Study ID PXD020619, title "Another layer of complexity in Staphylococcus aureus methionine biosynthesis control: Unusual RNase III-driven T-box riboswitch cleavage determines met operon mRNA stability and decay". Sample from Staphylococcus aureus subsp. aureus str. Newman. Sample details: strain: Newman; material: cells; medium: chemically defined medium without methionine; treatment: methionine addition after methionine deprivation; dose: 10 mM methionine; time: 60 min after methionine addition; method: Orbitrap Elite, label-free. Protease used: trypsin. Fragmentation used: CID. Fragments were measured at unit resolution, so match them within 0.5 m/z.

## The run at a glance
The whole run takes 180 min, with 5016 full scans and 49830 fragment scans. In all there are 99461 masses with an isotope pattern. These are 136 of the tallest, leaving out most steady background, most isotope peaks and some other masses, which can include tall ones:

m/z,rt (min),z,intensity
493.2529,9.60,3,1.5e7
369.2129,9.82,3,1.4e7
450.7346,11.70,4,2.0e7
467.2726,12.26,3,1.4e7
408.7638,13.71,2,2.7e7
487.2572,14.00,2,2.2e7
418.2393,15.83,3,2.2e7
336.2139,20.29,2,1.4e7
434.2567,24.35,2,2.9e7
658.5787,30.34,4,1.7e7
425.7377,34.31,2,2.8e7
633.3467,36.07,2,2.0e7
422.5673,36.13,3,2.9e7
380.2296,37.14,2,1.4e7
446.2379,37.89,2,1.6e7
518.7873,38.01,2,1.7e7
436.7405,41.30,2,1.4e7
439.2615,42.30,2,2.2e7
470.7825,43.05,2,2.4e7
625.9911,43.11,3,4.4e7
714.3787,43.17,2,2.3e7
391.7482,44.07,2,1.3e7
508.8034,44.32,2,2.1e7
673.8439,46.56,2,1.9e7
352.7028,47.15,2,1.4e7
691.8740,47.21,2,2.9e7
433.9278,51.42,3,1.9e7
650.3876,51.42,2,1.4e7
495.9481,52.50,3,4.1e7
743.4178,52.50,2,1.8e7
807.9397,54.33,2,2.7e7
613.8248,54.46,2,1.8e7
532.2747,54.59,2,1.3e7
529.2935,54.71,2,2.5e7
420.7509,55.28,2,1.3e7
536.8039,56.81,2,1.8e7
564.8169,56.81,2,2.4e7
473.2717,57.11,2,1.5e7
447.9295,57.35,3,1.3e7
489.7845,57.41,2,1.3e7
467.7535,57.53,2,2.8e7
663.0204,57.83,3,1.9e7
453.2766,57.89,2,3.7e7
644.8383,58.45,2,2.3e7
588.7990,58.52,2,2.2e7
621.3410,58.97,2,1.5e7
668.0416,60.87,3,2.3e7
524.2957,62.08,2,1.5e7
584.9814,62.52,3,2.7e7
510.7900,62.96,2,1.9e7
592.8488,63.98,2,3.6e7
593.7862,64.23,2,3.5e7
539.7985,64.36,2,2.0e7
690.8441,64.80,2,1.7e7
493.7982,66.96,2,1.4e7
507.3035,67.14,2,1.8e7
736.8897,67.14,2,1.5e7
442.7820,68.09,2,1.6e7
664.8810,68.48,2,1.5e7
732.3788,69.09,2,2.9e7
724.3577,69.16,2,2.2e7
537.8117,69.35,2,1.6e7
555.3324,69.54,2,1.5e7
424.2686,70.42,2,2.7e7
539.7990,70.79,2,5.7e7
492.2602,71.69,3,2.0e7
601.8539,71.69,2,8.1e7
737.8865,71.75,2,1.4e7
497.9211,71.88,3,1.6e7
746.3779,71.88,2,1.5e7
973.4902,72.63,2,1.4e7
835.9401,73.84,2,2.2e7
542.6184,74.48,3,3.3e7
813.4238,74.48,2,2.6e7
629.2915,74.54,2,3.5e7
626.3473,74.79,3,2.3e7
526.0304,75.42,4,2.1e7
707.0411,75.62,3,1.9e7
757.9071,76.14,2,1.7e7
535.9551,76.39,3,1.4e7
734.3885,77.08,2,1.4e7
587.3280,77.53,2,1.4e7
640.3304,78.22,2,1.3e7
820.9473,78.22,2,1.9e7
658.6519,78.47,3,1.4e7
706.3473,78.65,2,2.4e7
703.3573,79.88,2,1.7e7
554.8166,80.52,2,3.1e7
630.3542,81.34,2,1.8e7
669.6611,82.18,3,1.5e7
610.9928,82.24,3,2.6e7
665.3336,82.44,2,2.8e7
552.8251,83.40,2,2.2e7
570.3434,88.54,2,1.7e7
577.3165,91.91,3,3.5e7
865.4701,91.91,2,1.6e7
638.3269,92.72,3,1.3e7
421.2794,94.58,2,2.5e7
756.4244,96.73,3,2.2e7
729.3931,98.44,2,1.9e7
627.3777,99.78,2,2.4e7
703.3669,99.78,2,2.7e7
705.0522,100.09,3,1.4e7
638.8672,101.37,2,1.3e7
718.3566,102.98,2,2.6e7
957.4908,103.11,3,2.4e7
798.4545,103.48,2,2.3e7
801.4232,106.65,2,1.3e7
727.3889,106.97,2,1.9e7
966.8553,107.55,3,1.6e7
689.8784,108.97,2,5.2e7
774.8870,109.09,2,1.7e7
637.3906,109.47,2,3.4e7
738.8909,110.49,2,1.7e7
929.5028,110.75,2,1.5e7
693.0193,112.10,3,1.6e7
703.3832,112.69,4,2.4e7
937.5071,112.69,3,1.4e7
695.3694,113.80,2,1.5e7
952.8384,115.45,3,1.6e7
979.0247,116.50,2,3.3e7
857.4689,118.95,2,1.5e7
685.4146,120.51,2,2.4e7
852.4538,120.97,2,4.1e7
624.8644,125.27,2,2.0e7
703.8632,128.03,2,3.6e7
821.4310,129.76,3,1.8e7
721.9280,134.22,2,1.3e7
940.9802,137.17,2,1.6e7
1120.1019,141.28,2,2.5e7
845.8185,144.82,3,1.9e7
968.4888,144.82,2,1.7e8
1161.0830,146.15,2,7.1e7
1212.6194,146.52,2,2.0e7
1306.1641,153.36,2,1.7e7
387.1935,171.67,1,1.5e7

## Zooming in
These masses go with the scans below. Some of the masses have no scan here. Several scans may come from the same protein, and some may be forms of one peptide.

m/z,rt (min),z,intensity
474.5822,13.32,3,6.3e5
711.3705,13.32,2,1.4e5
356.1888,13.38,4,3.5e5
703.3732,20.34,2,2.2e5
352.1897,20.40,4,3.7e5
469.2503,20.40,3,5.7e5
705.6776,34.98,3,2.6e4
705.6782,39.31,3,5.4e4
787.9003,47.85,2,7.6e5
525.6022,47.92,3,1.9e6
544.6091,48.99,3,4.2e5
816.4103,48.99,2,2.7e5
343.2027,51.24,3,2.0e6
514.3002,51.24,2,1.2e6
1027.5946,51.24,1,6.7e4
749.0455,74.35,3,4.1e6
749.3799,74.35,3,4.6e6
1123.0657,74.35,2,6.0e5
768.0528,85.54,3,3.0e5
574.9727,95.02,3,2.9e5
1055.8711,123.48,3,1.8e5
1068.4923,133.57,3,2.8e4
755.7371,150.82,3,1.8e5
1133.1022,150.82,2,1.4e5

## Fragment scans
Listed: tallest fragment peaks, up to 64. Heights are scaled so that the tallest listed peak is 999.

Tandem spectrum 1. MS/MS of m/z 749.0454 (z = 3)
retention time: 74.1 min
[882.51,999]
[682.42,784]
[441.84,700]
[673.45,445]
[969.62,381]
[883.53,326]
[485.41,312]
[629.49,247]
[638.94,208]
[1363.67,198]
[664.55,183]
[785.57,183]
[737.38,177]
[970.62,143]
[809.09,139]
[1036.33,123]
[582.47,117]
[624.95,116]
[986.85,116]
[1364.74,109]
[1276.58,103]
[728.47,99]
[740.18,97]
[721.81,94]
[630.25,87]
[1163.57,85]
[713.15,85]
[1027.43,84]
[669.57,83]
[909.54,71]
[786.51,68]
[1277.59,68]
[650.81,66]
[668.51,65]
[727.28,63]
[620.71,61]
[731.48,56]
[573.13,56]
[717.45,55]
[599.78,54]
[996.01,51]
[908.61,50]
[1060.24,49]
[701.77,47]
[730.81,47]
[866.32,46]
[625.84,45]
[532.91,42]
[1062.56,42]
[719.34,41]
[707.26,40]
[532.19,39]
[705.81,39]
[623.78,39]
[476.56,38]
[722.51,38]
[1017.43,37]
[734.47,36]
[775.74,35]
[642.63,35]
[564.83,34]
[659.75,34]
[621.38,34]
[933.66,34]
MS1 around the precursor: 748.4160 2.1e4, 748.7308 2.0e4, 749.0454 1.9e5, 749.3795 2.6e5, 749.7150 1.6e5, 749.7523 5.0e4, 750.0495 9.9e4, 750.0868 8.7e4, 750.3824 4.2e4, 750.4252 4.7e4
Top candidate: VFNREEGDDTLSPGVNQLVR
Confidence in the match: high
Next best: nothing close
Protein: DNA-directed RNA polymerase subunit beta (rpoB, A6QEJ4)
Peak annotations:
* 441.84 = y8++
* 485.41 = y9++
* 582.47 = b10++
* 629.49 = y5
* 638.94 = b11++
* 673.45 = b12-H2O++
* 682.42 = b12++
* 721.81 = b13-H2O++
* 728.47 = y6
* 730.81 = b13++
* 785.57 = y7
* 786.51 = y7 isotope
* 809.09 = b15++
* 882.51 = y8
* 883.53 = y8 isotope
* 969.62 = y9
* 970.62 = y9 isotope
* 986.85 = b18++
* 1027.43 = b19-H2O++ or b19-NH3++
* 1036.33 = b19++
* 1062.56 = b9
* 1163.57 = b10
* 1276.58 = b11
* 1277.59 = b11 isotope
* 1363.67 = b12
* 1364.74 = b12 isotope

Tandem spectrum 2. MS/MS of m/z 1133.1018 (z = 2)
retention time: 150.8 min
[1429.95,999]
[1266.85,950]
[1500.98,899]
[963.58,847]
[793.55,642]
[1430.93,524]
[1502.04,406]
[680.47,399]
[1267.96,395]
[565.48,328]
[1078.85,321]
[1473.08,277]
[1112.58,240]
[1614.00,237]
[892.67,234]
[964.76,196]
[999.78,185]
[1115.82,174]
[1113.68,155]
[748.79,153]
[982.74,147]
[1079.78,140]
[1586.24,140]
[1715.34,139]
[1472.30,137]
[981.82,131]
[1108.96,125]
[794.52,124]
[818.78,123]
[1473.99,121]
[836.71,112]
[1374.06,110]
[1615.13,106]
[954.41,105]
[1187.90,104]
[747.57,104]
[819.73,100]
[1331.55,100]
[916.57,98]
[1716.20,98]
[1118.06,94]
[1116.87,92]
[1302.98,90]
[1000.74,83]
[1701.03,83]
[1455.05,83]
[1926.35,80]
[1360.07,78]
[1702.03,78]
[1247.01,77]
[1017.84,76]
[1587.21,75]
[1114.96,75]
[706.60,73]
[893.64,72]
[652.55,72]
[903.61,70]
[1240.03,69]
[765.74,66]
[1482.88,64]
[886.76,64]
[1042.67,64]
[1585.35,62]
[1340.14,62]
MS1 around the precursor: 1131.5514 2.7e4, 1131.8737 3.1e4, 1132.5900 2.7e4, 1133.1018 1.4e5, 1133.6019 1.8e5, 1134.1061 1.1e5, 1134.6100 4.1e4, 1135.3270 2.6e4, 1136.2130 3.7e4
Top candidate: LLNPLTLAYMGDAVLDQYVR
Confidence in the match: high
Next best: nothing close
Protein: Mini-ribonuclease 3 (mrnC, A0A0H3KEL2)
Peak annotations:
* 565.48 = y4
* 652.55 = b6
* 680.47 = y5
* 706.60 = y12-H2O++
* 747.57 = b7-H2O
* 748.79 = b7-NH3
* 765.74 = b7
* 793.55 = y6
* 794.52 = y6 isotope
* 818.78 = b8-H2O
* 836.71 = b8
* 892.67 = y7
* 893.64 = y7 isotope
* 954.41 = y17-H2O++
* 963.58 = y8
* 964.76 = y8 isotope
* 981.82 = b9-H2O
* 982.74 = b9-NH3
* 999.78 = b9
* 1000.74 = b9 isotope
* 1078.85 = y9
* 1079.78 = y9 isotope
* 1187.90 = b11
* 1266.85 = y11
* 1267.96 = y11 isotope
* 1302.98 = b12
* 1374.06 = b13
* 1429.95 = y12
* 1430.93 = y12 isotope
* 1455.05 = b14-H2O
* 1473.08 = b14
* 1473.99 = b14 isotope
* 1482.88 = y13-H2O
* 1500.98 = y13
* 1502.04 = y13 isotope
* 1586.24 = b15
* 1587.21 = b15 isotope
* 1614.00 = y14
* 1615.13 = y14 isotope
* 1701.03 = b16
* 1702.03 = b16 isotope

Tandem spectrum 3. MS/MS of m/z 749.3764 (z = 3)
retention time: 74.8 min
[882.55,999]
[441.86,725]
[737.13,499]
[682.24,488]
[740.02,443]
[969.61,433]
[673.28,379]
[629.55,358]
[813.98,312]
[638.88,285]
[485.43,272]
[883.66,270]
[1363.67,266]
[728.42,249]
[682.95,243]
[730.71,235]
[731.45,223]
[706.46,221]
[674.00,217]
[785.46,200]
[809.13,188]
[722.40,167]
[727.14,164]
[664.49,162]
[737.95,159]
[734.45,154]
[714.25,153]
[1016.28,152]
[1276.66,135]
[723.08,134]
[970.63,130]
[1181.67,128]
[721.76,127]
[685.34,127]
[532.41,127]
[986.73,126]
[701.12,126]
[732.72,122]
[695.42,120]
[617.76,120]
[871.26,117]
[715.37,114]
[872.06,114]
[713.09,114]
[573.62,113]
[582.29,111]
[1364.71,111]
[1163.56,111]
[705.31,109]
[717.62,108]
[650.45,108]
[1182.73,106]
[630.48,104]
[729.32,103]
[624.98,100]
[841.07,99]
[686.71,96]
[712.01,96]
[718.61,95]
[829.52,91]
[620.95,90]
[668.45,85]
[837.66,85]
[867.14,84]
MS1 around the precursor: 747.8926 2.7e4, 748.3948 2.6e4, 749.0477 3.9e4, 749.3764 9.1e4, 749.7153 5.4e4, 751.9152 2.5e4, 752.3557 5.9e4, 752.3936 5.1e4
Top candidate: VFNREEGDDTLSPGVNQLVR as its M+1 isotope
Confidence in the match: fairly high
Next best: nothing close
Protein: DNA-directed RNA polymerase subunit beta (rpoB, A6QEJ4)
Peak annotations:
* 441.86 = y8++
* 485.43 = y9++
* 582.29 = b10++
* 629.55 = y5
* 630.48 = y5 isotope
* 638.88 = b11++
* 673.28 = b12-H2O++
* 682.24 = b12++
* 728.42 = y6
* 729.32 = y6 isotope
* 785.46 = y7
* 809.13 = b15++
* 882.55 = y8
* 883.66 = y8 isotope
* 969.61 = y9
* 970.63 = y9 isotope
* 986.73 = b18++
* 1163.56 = b10
* 1276.66 = b11
* 1363.67 = b12
* 1364.71 = b12 isotope

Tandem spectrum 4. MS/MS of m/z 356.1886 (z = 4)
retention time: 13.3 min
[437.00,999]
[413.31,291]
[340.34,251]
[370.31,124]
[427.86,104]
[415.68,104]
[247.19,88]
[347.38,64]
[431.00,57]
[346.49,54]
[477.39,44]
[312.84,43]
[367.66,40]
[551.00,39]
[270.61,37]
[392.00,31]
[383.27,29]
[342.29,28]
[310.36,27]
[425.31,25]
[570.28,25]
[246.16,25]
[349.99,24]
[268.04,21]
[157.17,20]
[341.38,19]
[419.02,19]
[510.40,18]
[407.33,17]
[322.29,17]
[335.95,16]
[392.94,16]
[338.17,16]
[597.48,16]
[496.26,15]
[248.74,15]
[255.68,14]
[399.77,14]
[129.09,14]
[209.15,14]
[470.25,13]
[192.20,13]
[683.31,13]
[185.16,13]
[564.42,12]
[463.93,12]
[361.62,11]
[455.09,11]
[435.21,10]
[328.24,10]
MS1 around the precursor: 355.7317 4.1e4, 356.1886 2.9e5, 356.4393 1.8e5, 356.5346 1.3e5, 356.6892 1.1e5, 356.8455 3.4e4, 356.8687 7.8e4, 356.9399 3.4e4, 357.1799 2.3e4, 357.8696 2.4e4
Top candidate: LAHM(+15.99)VDDKLHAR
Confidence in the match: high
Next best: nothing close
Protein: DNA-directed RNA polymerase subunit beta (rpoB, A6QEJ4)
Peak annotations:
* 246.16 = y2
* 247.19 = y6+++
* 342.29 = b6++
* 370.31 = y6++
* 383.27 = y3
* 413.31 = y10+++
* 427.86 = y7++
* 437.00 = y11+++
* 477.39 = y8++
* 551.00 = y9++

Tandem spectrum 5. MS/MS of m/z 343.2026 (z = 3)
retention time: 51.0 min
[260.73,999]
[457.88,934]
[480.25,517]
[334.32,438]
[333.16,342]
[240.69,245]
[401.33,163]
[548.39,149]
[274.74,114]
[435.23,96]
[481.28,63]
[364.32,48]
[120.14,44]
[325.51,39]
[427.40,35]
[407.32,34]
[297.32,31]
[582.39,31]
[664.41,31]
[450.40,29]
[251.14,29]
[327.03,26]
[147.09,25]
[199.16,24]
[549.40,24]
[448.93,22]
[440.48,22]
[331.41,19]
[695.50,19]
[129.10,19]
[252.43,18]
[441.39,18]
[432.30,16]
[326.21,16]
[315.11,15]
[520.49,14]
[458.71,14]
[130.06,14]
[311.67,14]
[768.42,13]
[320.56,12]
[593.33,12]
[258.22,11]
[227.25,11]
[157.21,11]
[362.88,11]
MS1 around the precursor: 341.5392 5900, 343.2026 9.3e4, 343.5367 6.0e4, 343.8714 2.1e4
Top candidate: LLHAIFGEK
Confidence in the match: high
Next best: nothing close
Protein: DNA-directed RNA polymerase subunit beta (rpoB, A6QEJ4)
Peak annotations:
* 120.14 = imm. F
* 147.09 = y1
* 199.16 = a2
* 240.69 = y4++
* 274.74 = b5++
* 297.32 = y5++
* 333.16 = y3
* 364.32 = b3
* 401.33 = y7++
* 435.23 = b4
* 448.93 = y8-H2O++
* 457.88 = y8++
* 480.25 = y4
* 481.28 = y4 isotope
* 548.39 = b5
* 549.40 = b5 isotope
* 593.33 = y5
* 664.41 = y6

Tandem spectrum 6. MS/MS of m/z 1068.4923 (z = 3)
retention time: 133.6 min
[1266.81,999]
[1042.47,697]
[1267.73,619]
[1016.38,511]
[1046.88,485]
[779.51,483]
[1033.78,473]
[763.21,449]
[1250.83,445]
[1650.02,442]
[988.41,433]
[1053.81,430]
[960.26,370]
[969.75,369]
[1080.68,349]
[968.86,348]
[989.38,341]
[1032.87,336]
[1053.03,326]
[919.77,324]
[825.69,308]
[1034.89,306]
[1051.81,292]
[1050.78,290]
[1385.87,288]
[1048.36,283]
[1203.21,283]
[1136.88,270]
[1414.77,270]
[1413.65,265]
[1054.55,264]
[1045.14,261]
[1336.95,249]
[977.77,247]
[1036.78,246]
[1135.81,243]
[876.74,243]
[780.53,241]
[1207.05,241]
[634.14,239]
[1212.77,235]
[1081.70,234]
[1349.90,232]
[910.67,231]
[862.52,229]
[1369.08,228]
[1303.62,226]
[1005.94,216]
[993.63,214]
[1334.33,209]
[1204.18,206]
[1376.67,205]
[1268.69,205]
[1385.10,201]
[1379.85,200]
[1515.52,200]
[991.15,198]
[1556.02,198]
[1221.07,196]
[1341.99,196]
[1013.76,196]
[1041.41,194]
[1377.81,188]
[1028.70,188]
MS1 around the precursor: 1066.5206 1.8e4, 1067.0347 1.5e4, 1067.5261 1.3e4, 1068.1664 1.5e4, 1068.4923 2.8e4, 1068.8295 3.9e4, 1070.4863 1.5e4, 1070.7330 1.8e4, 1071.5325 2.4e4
Top candidate: NLGIHVASPVFDGAN(+0.98)DDDVWSTIEEAGM(+15.99)AR
Confidence in the match: low
Next best: NLGIHVASPVFDGAN(+0.98)DDDVW(+15.99)STIEEAGMAR (very low); N(+0.98)LGIHVASPVFDGANDDDVWSTIEEAGM(+15.99)AR (very low)
Protein: DNA-directed RNA polymerase subunit beta (rpoB, A6QEJ4), if the peptide is right
Peak annotations (top candidate):
* 634.14 = y11++
* 779.51 = y7
* 780.53 = y7 isotope
* 862.52 = b17++
* 969.75 = b19++
* 977.77 = y18++
* 993.63 = y9
* 1053.81 = b20-H2O++
* 1080.68 = y10
* 1081.70 = y10 isotope
* 1135.81 = b11
* 1250.83 = b12
* 1266.81 = y11
* 1267.73 = y11 isotope
* 1515.52 = b29++

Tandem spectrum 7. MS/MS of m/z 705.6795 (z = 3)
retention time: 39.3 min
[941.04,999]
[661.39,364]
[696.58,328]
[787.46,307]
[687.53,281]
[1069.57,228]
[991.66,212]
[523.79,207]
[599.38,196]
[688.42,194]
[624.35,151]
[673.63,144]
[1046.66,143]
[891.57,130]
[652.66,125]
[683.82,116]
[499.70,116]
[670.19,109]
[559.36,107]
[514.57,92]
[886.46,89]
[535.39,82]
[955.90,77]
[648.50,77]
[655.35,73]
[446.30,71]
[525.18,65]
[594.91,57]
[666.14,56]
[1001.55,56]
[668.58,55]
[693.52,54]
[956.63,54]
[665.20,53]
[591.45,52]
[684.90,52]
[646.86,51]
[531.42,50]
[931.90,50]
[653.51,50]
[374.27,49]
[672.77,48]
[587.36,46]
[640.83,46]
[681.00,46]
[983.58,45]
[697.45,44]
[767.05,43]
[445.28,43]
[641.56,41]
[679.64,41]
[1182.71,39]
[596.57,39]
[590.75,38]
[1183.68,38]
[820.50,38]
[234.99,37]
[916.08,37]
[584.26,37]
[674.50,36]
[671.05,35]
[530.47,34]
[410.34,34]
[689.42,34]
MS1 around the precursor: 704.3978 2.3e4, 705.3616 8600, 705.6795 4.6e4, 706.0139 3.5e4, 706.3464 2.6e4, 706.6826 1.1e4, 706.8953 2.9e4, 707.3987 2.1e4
Top candidate: (+57.02)-KVDLQQNDAPETQKEVTD
Confidence in the match: low
Next best: K(+57.02)VDLQQNDAPETQKEVTD (very low)
Protein: DNA-directed RNA polymerase subunit beta (rpoB, A6QEJ4), if the peptide is right
Peak annotations (top candidate):
* 234.99 = y2
* 445.28 = y4-H2O
* 499.70 = b8++
* 523.79 = y9++
* 535.39 = b9++
* 559.36 = y10++
* 591.45 = y5
* 624.35 = b5-NH3
* 641.56 = b5
* 648.50 = b11++
* 661.39 = b17+++
* 673.63 = y12++
* 820.50 = y7
* 891.57 = b15++
* 916.08 = y16++
* 941.04 = b16++
* 991.66 = b17++
* 1046.66 = y9
* 1069.57 = b9

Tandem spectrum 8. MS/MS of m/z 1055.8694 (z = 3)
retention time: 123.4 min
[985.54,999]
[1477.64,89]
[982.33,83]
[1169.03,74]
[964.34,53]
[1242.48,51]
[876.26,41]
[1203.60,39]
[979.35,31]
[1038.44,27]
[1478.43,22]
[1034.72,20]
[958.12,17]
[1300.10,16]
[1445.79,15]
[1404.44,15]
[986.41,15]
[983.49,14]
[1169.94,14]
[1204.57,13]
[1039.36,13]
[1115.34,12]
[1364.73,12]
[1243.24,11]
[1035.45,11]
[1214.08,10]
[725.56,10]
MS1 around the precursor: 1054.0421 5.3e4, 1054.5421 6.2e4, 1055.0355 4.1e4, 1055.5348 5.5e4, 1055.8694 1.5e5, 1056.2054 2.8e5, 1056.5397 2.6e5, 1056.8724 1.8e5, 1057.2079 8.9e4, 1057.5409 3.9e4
Top candidate: IVPEEDM(+15.99)PYLPDGRPIDIM(+15.99)LNPLGVPSR
Confidence in the match: fairly high
Next best: nothing close
Protein: DNA-directed RNA polymerase subunit beta (rpoB, A6QEJ4)
Peak annotations:
* 876.26 = y16++
* 982.33 = y18++
* 985.54 = y26+++
* 1038.44 = y19++
* 1169.03 = y21++
* 1203.60 = b10
* 1204.57 = b10 isotope
* 1242.48 = y22++
* 1477.64 = y26++

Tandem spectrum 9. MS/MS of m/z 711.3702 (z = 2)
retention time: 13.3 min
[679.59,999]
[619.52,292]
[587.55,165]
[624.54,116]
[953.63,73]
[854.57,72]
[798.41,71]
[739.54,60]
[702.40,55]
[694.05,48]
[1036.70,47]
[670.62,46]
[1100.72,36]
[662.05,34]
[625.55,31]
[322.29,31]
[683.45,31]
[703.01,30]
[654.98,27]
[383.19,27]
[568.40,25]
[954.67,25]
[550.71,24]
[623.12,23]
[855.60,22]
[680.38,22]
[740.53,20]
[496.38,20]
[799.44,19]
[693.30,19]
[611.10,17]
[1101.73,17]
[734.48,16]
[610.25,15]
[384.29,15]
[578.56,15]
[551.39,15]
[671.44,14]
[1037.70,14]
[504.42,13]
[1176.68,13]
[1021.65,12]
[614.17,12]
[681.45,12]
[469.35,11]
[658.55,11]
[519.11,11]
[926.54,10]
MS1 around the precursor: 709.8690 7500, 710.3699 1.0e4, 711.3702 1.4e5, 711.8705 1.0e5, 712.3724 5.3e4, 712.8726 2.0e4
Top candidate: LAHM(+15.99)VDDKLHAR
Confidence in the match: high
Next best: nothing close
Protein: DNA-directed RNA polymerase subunit beta (rpoB, A6QEJ4)
Peak annotations:
* 322.29 = b3
* 383.19 = y3
* 496.38 = y4
* 568.40 = b5
* 619.52 = y10++
* 624.54 = y5
* 625.55 = y5 isotope
* 654.98 = y11++
* 683.45 = b6
* 702.40 = prec-H2O++
* 739.54 = y6
* 740.53 = y6 isotope
* 798.41 = b7
* 799.44 = b7 isotope
* 854.57 = y7
* 855.60 = y7 isotope
* 926.54 = b8
* 953.63 = y8
* 954.67 = y8 isotope
* 1021.65 = b9-H2O
* 1100.72 = y9
* 1101.73 = y9 isotope
* 1176.68 = b10

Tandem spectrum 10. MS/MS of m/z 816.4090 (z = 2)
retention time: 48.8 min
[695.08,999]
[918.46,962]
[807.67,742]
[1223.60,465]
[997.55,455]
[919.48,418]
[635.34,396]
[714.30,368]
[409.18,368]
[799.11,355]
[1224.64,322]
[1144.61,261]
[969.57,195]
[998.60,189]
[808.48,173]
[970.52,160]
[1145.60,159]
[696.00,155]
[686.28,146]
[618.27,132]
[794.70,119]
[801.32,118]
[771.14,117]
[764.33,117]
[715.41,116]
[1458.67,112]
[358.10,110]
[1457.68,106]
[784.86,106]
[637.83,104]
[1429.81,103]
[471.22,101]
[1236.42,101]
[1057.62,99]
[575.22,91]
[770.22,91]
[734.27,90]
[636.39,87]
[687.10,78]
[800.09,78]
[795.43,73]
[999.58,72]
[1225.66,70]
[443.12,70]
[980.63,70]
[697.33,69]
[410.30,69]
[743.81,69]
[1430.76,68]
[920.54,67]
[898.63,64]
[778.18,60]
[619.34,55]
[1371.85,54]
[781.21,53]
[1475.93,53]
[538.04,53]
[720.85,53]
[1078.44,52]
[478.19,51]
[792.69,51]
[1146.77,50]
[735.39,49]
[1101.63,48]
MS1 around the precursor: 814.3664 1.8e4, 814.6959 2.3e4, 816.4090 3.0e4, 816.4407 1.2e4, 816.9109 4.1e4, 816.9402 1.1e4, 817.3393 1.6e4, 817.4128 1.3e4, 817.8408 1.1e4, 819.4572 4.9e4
Top candidate: (+57.02)-GENISRPSVPESFR
Confidence in the match: medium
Next best: nothing close
Protein: DNA-directed RNA polymerase subunit beta (rpoB, A6QEJ4), if the peptide is right
Peak annotations:
* 358.10 = b3
* 409.18 = y3
* 410.30 = y3 isotope
* 443.12 = a4
* 471.22 = b4
* 618.27 = y5-NH3
* 619.34 = y5-NH3 isotope
* 635.34 = y5
* 636.39 = y5 isotope
* 637.83 = y11++
* 686.28 = a6
* 695.08 = y12++
* 697.33 = b6-NH3
* 714.30 = b6
* 715.41 = b6 isotope
* 734.27 = y6
* 735.39 = y6 isotope
* 807.67 = prec-H2O++
* 898.63 = b8
* 918.46 = y8
* 919.48 = y8 isotope
* 980.63 = b9-NH3
* 997.55 = b9
* 998.60 = b9 isotope
* 1057.62 = y9-NH3
* 1144.61 = y10-NH3
* 1145.60 = y10-NH3 isotope
* 1223.60 = b11
* 1224.64 = b11 isotope
* 1457.68 = b13
* 1458.67 = b13 isotope

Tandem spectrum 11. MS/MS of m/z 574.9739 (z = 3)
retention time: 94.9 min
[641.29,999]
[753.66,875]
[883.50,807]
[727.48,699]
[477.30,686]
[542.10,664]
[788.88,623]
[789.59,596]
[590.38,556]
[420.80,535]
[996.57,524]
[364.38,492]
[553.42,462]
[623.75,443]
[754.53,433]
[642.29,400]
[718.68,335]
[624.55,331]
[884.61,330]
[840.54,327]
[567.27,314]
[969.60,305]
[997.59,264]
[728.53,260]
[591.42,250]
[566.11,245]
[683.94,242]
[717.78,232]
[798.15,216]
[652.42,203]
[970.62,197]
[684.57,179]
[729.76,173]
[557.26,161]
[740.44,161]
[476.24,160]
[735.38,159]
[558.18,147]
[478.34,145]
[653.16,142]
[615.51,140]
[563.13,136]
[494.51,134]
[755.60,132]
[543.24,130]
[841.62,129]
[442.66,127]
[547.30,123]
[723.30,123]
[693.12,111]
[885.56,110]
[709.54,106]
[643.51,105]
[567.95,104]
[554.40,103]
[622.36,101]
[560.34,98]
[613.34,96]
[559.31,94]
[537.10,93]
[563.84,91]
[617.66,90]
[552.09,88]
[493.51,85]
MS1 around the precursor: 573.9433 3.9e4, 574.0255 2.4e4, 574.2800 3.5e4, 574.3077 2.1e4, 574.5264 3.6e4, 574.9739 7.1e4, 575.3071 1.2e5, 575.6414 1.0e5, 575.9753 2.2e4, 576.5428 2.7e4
Top candidate: unidentified

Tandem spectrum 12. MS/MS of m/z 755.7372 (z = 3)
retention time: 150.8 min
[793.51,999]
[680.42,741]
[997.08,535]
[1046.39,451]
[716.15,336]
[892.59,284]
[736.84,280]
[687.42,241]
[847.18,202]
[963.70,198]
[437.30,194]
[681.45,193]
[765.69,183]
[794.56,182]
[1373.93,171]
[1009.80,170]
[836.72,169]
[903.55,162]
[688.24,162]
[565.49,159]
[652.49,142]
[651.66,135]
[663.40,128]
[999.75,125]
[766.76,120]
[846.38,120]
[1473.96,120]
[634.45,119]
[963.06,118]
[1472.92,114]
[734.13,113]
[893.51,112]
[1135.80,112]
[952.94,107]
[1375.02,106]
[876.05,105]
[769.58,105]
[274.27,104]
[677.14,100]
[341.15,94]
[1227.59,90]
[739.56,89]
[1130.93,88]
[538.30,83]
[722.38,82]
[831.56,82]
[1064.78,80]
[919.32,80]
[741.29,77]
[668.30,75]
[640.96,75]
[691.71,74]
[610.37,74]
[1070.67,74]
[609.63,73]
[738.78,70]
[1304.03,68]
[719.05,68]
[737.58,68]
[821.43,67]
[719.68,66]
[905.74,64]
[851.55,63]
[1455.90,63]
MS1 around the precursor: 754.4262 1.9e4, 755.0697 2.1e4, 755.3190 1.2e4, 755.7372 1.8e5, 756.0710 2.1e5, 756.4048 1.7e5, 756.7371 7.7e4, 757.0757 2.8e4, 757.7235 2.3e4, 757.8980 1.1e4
The same neutral mass as scan 2, in a different charge state and at about the same time. The peaks in common include that scan's b9, b13, b14, y4, y5, y6, y7 and y8.
Top candidate: LLNPLTLAYMGDAVLDQYVR
Confidence in the match: high
Next best: nothing close
Protein: Mini-ribonuclease 3 (mrnC, A0A0H3KEL2)
Peak annotations:
* 274.27 = y2
* 341.15 = y5++ or b3
* 437.30 = y3
* 565.49 = y4
* 652.49 = b6
* 663.40 = y5-NH3
* 680.42 = y5
* 681.45 = y5 isotope
* 687.42 = b13++
* 765.69 = b7
* 793.51 = y6
* 794.56 = y6 isotope
* 836.72 = b8
* 892.59 = y7
* 893.51 = y7 isotope
* 905.74 = y16-H2O++
* 963.06 = y17++
* 963.70 = y8
* 999.75 = b9
* 1046.39 = b19++
* 1130.93 = b10
* 1135.80 = y10
* 1373.93 = b13
* 1375.02 = b13 isotope
* 1455.90 = b14-NH3
* 1472.92 = b14
* 1473.96 = b14 isotope

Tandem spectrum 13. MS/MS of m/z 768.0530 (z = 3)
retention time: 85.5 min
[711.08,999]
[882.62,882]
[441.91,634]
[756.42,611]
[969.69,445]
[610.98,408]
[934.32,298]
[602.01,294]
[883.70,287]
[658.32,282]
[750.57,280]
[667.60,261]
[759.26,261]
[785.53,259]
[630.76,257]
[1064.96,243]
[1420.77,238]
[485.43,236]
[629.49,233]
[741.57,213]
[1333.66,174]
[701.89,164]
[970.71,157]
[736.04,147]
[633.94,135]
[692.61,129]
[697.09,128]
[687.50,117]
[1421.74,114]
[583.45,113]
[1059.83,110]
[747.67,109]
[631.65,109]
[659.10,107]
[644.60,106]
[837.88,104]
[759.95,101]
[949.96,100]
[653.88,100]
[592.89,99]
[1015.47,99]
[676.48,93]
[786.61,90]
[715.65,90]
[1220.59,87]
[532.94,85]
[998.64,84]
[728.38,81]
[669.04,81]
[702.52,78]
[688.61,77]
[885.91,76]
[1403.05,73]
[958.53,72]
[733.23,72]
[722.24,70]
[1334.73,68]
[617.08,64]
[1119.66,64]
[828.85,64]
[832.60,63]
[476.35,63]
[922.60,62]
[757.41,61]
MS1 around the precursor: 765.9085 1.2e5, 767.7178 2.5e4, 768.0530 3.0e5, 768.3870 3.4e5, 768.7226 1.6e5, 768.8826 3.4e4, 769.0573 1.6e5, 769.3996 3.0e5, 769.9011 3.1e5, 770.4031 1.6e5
Top candidate: (+57.02)-VFNREEGDDTLSPGVNQLVR
Confidence in the match: low
Next best: VFNREE(+57.02)GDDTLSPGVNQLVR (very low); VFNREEGD(+57.02)DTLSPGVNQLVR (very low); VFNREEGDD(+57.02)TLSPGVNQLVR (very low)
Protein: DNA-directed RNA polymerase subunit beta (rpoB, A6QEJ4), if the peptide is right
Peak annotations (top candidate):
* 441.91 = y8++
* 485.43 = y9++
* 532.94 = y10-H2O++
* 583.45 = y11-H2O++
* 602.01 = b10-H2O++
* 610.98 = b10++
* 629.49 = y5
* 667.60 = b11++
* 701.89 = b12-H2O++
* 711.08 = b12++
* 736.04 = y14++
* 750.57 = b13-H2O++
* 785.53 = y7
* 786.61 = y7 isotope
* 832.60 = b6
* 882.62 = y8
* 883.70 = y8 isotope
* 958.53 = b17++
* 969.69 = y9
* 970.71 = y9 isotope
* 1119.66 = b9
* 1220.59 = b10
* 1333.66 = b11
* 1334.73 = b11 isotope
* 1420.77 = b12
* 1421.74 = b12 isotope

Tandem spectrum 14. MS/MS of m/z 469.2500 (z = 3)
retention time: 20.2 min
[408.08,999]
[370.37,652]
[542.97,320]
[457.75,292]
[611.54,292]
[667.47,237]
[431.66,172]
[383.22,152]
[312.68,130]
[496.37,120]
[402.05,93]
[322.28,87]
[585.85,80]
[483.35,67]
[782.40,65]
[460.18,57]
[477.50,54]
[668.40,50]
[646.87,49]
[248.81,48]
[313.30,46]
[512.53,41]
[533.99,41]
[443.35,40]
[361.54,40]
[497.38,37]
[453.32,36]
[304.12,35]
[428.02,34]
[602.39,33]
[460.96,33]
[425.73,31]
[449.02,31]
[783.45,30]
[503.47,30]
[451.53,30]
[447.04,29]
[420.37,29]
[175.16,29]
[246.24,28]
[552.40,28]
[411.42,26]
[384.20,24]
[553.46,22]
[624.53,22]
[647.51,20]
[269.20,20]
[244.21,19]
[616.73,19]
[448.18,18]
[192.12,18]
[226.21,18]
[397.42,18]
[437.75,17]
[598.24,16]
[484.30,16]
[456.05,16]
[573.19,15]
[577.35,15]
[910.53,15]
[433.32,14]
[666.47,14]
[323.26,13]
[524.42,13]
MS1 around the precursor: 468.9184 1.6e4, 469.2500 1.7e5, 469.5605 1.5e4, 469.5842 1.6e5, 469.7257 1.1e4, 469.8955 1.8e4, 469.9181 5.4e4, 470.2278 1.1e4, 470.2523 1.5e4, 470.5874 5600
Relative to scan 4, the neutral mass is about 16.00 Da lighter. Recurring here: scan 4's y2, y3, y6++, y7++ and y8++. Moved by the same mass, divided by the ion's charge: scan 4's y9++ to 542.97, y10+++ to 408.08, y11+++ to 431.66.
Top candidate: LAHMVDDKLHAR
Confidence in the match: high
Next best: nothing close
Protein: DNA-directed RNA polymerase subunit beta (rpoB, A6QEJ4)
Peak annotations:
* 175.16 = y1
* 246.24 = y2
* 248.81 = y4++
* 312.68 = y5++ or y8-H2O+++
* 322.28 = b3
* 370.37 = y6++
* 383.22 = y3
* 384.20 = y3 isotope
* 402.05 = y10-H2O+++
* 408.08 = y10+++
* 428.02 = y7++
* 431.66 = y11+++
* 453.32 = b4
* 477.50 = y8++
* 496.37 = y4
* 497.38 = y4 isotope
* 512.53 = b9++
* 542.97 = y9++
* 552.40 = b5
* 611.54 = y10++
* 624.53 = y5
* 646.87 = y11++
* 667.47 = b6
* 668.40 = b6 isotope
* 782.40 = b7
* 783.45 = b7 isotope
* 910.53 = b8

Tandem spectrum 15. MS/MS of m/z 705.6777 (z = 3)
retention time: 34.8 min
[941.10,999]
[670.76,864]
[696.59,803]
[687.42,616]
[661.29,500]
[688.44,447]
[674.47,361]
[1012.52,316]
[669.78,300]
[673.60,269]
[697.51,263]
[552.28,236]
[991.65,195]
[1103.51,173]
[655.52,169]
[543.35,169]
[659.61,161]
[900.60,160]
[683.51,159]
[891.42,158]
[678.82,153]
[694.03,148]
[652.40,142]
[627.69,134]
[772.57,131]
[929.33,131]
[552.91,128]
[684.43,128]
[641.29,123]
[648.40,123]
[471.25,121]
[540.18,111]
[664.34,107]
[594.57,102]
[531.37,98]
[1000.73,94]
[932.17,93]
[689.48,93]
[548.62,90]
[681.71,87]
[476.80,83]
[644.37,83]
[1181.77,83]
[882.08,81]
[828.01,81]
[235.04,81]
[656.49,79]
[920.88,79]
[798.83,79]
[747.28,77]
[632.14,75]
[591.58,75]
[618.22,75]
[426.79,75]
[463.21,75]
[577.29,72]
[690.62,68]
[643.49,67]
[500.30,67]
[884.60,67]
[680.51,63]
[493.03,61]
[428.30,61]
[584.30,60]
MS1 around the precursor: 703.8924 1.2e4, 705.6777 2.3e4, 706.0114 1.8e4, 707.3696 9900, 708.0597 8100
Top candidate: KVDLQQNDAPETQK(+57.02)EVTD
Confidence in the match: low
Next best: KVDLQQNDAPE(+57.02)TQKEVTD (very low); KVDLQQNDAPETQKE(+57.02)VTD (very low)
Protein: DNA-directed RNA polymerase subunit beta (rpoB, A6QEJ4), if the peptide is right
Peak annotations (top candidate):
* 235.04 = y2
* 428.30 = a4
* 463.21 = y4
* 471.25 = b8++
* 552.28 = y9++
* 584.30 = b5
* 648.40 = y5
* 661.29 = b12-H2O++ or b17+++
* 670.76 = b12++
* 891.42 = b15++
* 932.17 = b16-H2O++
* 941.10 = b16++
* 991.65 = b17++
* 1012.52 = b9
* 1103.51 = y9

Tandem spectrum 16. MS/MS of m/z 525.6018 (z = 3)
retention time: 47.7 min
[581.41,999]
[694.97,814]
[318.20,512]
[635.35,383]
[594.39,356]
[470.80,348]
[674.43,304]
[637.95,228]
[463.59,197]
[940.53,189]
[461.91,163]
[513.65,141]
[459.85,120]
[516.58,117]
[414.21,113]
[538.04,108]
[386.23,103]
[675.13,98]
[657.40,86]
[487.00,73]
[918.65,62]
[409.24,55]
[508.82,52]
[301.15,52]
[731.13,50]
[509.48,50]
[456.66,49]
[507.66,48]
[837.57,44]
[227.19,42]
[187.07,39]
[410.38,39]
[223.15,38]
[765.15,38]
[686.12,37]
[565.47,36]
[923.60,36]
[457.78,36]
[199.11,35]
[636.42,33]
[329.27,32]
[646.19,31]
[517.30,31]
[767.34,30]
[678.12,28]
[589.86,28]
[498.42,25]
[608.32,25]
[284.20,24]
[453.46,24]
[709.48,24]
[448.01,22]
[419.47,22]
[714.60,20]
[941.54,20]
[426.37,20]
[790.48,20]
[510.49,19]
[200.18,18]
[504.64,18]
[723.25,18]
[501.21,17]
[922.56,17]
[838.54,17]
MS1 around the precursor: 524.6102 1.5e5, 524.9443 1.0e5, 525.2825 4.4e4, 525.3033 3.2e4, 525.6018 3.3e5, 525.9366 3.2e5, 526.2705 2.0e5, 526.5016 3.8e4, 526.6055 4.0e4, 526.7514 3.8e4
Top candidate: GENISRPSVPESFR
Confidence in the match: high
Next best: nothing close
Protein: DNA-directed RNA polymerase subunit beta (rpoB, A6QEJ4)
Peak annotations:
* 187.07 = b2
* 301.15 = b3
* 318.20 = y5++
* 386.23 = a4
* 409.24 = y3
* 414.21 = b4
* 459.85 = y8++
* 461.91 = b9-H2O++
* 463.59 = y12+++
* 470.80 = b9++
* 501.21 = b5
* 538.04 = y9++
* 581.41 = y10++
* 635.35 = y5
* 636.42 = y5 isotope
* 637.95 = y11++
* 657.40 = b6
* 694.97 = y12++
* 940.53 = b9
* 941.54 = b9 isotope

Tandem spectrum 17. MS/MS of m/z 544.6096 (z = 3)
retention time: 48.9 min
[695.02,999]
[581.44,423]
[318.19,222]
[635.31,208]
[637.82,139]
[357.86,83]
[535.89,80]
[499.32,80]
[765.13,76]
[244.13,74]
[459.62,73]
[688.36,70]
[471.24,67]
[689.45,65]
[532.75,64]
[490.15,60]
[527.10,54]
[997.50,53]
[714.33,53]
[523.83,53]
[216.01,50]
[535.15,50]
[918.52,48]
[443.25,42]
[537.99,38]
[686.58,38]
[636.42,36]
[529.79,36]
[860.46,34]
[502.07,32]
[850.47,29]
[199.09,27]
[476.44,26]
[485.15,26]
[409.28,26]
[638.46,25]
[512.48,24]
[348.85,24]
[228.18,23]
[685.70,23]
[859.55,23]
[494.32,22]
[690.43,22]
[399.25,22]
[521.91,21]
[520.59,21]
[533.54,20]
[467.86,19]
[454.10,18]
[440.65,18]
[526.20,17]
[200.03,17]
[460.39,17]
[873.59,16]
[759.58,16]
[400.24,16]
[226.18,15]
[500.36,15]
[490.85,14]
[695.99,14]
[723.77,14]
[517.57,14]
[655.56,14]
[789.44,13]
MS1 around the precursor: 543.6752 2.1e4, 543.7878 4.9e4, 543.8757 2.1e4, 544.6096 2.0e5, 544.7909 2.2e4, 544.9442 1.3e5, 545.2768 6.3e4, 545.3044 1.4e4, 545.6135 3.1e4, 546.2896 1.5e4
Relative to scan 16, this peptide measures about 57.02 Da heavier. Shared peaks include that scan's y3, y5, y5++, y10++, y11++ and y12++. Shifted by that mass, divided by the ion's charge: scan 16's b2 to 244.13, b4 to 471.24, b6 to 714.33, b9 to 997.50, b9++ to 499.32.
Top candidate: (+57.02)-GENISRPSVPESFR
Confidence in the match: fairly high
Next best: nothing close
Protein: DNA-directed RNA polymerase subunit beta (rpoB, A6QEJ4)
Peak annotations:
* 216.01 = a2
* 244.13 = b2
* 318.19 = y5++
* 357.86 = b6++
* 409.28 = y3
* 443.25 = a4
* 471.24 = b4
* 499.32 = b9++
* 581.44 = y10++
* 635.31 = y5
* 636.42 = y5 isotope
* 637.82 = y11++
* 695.02 = y12++
* 714.33 = b6
* 918.52 = y8
* 997.50 = b9

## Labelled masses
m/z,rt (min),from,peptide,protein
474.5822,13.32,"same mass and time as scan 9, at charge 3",LAHM(+15.99)VDDKLHAR,rpoB
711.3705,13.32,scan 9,LAHM(+15.99)VDDKLHAR,rpoB
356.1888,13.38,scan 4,LAHM(+15.99)VDDKLHAR,rpoB
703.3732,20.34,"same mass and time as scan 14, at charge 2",LAHMVDDKLHAR,rpoB
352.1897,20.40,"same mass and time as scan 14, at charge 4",LAHMVDDKLHAR,rpoB
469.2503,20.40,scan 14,LAHMVDDKLHAR,rpoB
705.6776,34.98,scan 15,KVDLQQNDAPETQK(+57.02)EVTD (only a guess),"rpoB, if the peptide is right"
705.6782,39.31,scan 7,(+57.02)-KVDLQQNDAPETQKEVTD (uncertain),"rpoB, if the peptide is right"
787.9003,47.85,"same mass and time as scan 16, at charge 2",GENISRPSVPESFR,rpoB
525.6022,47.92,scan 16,GENISRPSVPESFR,rpoB
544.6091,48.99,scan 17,(+57.02)-GENISRPSVPESFR,rpoB
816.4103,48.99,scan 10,(+57.02)-GENISRPSVPESFR (uncertain),"rpoB, if the peptide is right"
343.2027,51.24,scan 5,LLHAIFGEK,rpoB
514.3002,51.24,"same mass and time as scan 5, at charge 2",LLHAIFGEK,rpoB
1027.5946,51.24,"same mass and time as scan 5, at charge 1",LLHAIFGEK,rpoB
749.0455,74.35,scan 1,VFNREEGDDTLSPGVNQLVR,rpoB
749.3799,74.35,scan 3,VFNREEGDDTLSPGVNQLVR as its M+1 isotope,rpoB
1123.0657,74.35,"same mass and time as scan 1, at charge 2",VFNREEGDDTLSPGVNQLVR,rpoB
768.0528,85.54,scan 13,(+57.02)-VFNREEGDDTLSPGVNQLVR (only a guess),"rpoB, if the peptide is right"
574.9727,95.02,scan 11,unknown,-
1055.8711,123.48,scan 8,IVPEEDM(+15.99)PYLPDGRPIDIM(+15.99)LNPLGVPSR,rpoB
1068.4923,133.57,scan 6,NLGIHVASPVFDGAN(+0.98)DDDVWSTIEEAGM(+15.99)AR (only a guess),"rpoB, if the peptide is right"
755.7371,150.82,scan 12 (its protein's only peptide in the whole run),LLNPLTLAYMGDAVLDQYVR,mrnC (rests on one peptide)
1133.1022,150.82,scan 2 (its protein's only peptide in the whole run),LLNPLTLAYMGDAVLDQYVR,mrnC (rests on one peptide)

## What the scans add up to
- Scans 1, 3, 4, 5, 8, 9, 14, 16 and 17: 5 peptides of DNA-directed RNA polymerase subunit beta (rpoB, A6QEJ4). These scans cover residues 859-867, 891-910, 938-965, 1040-1051 and 1116-1129 of its 1183 residues. Scans 6, 7, 10, 13 and 15 may belong here too.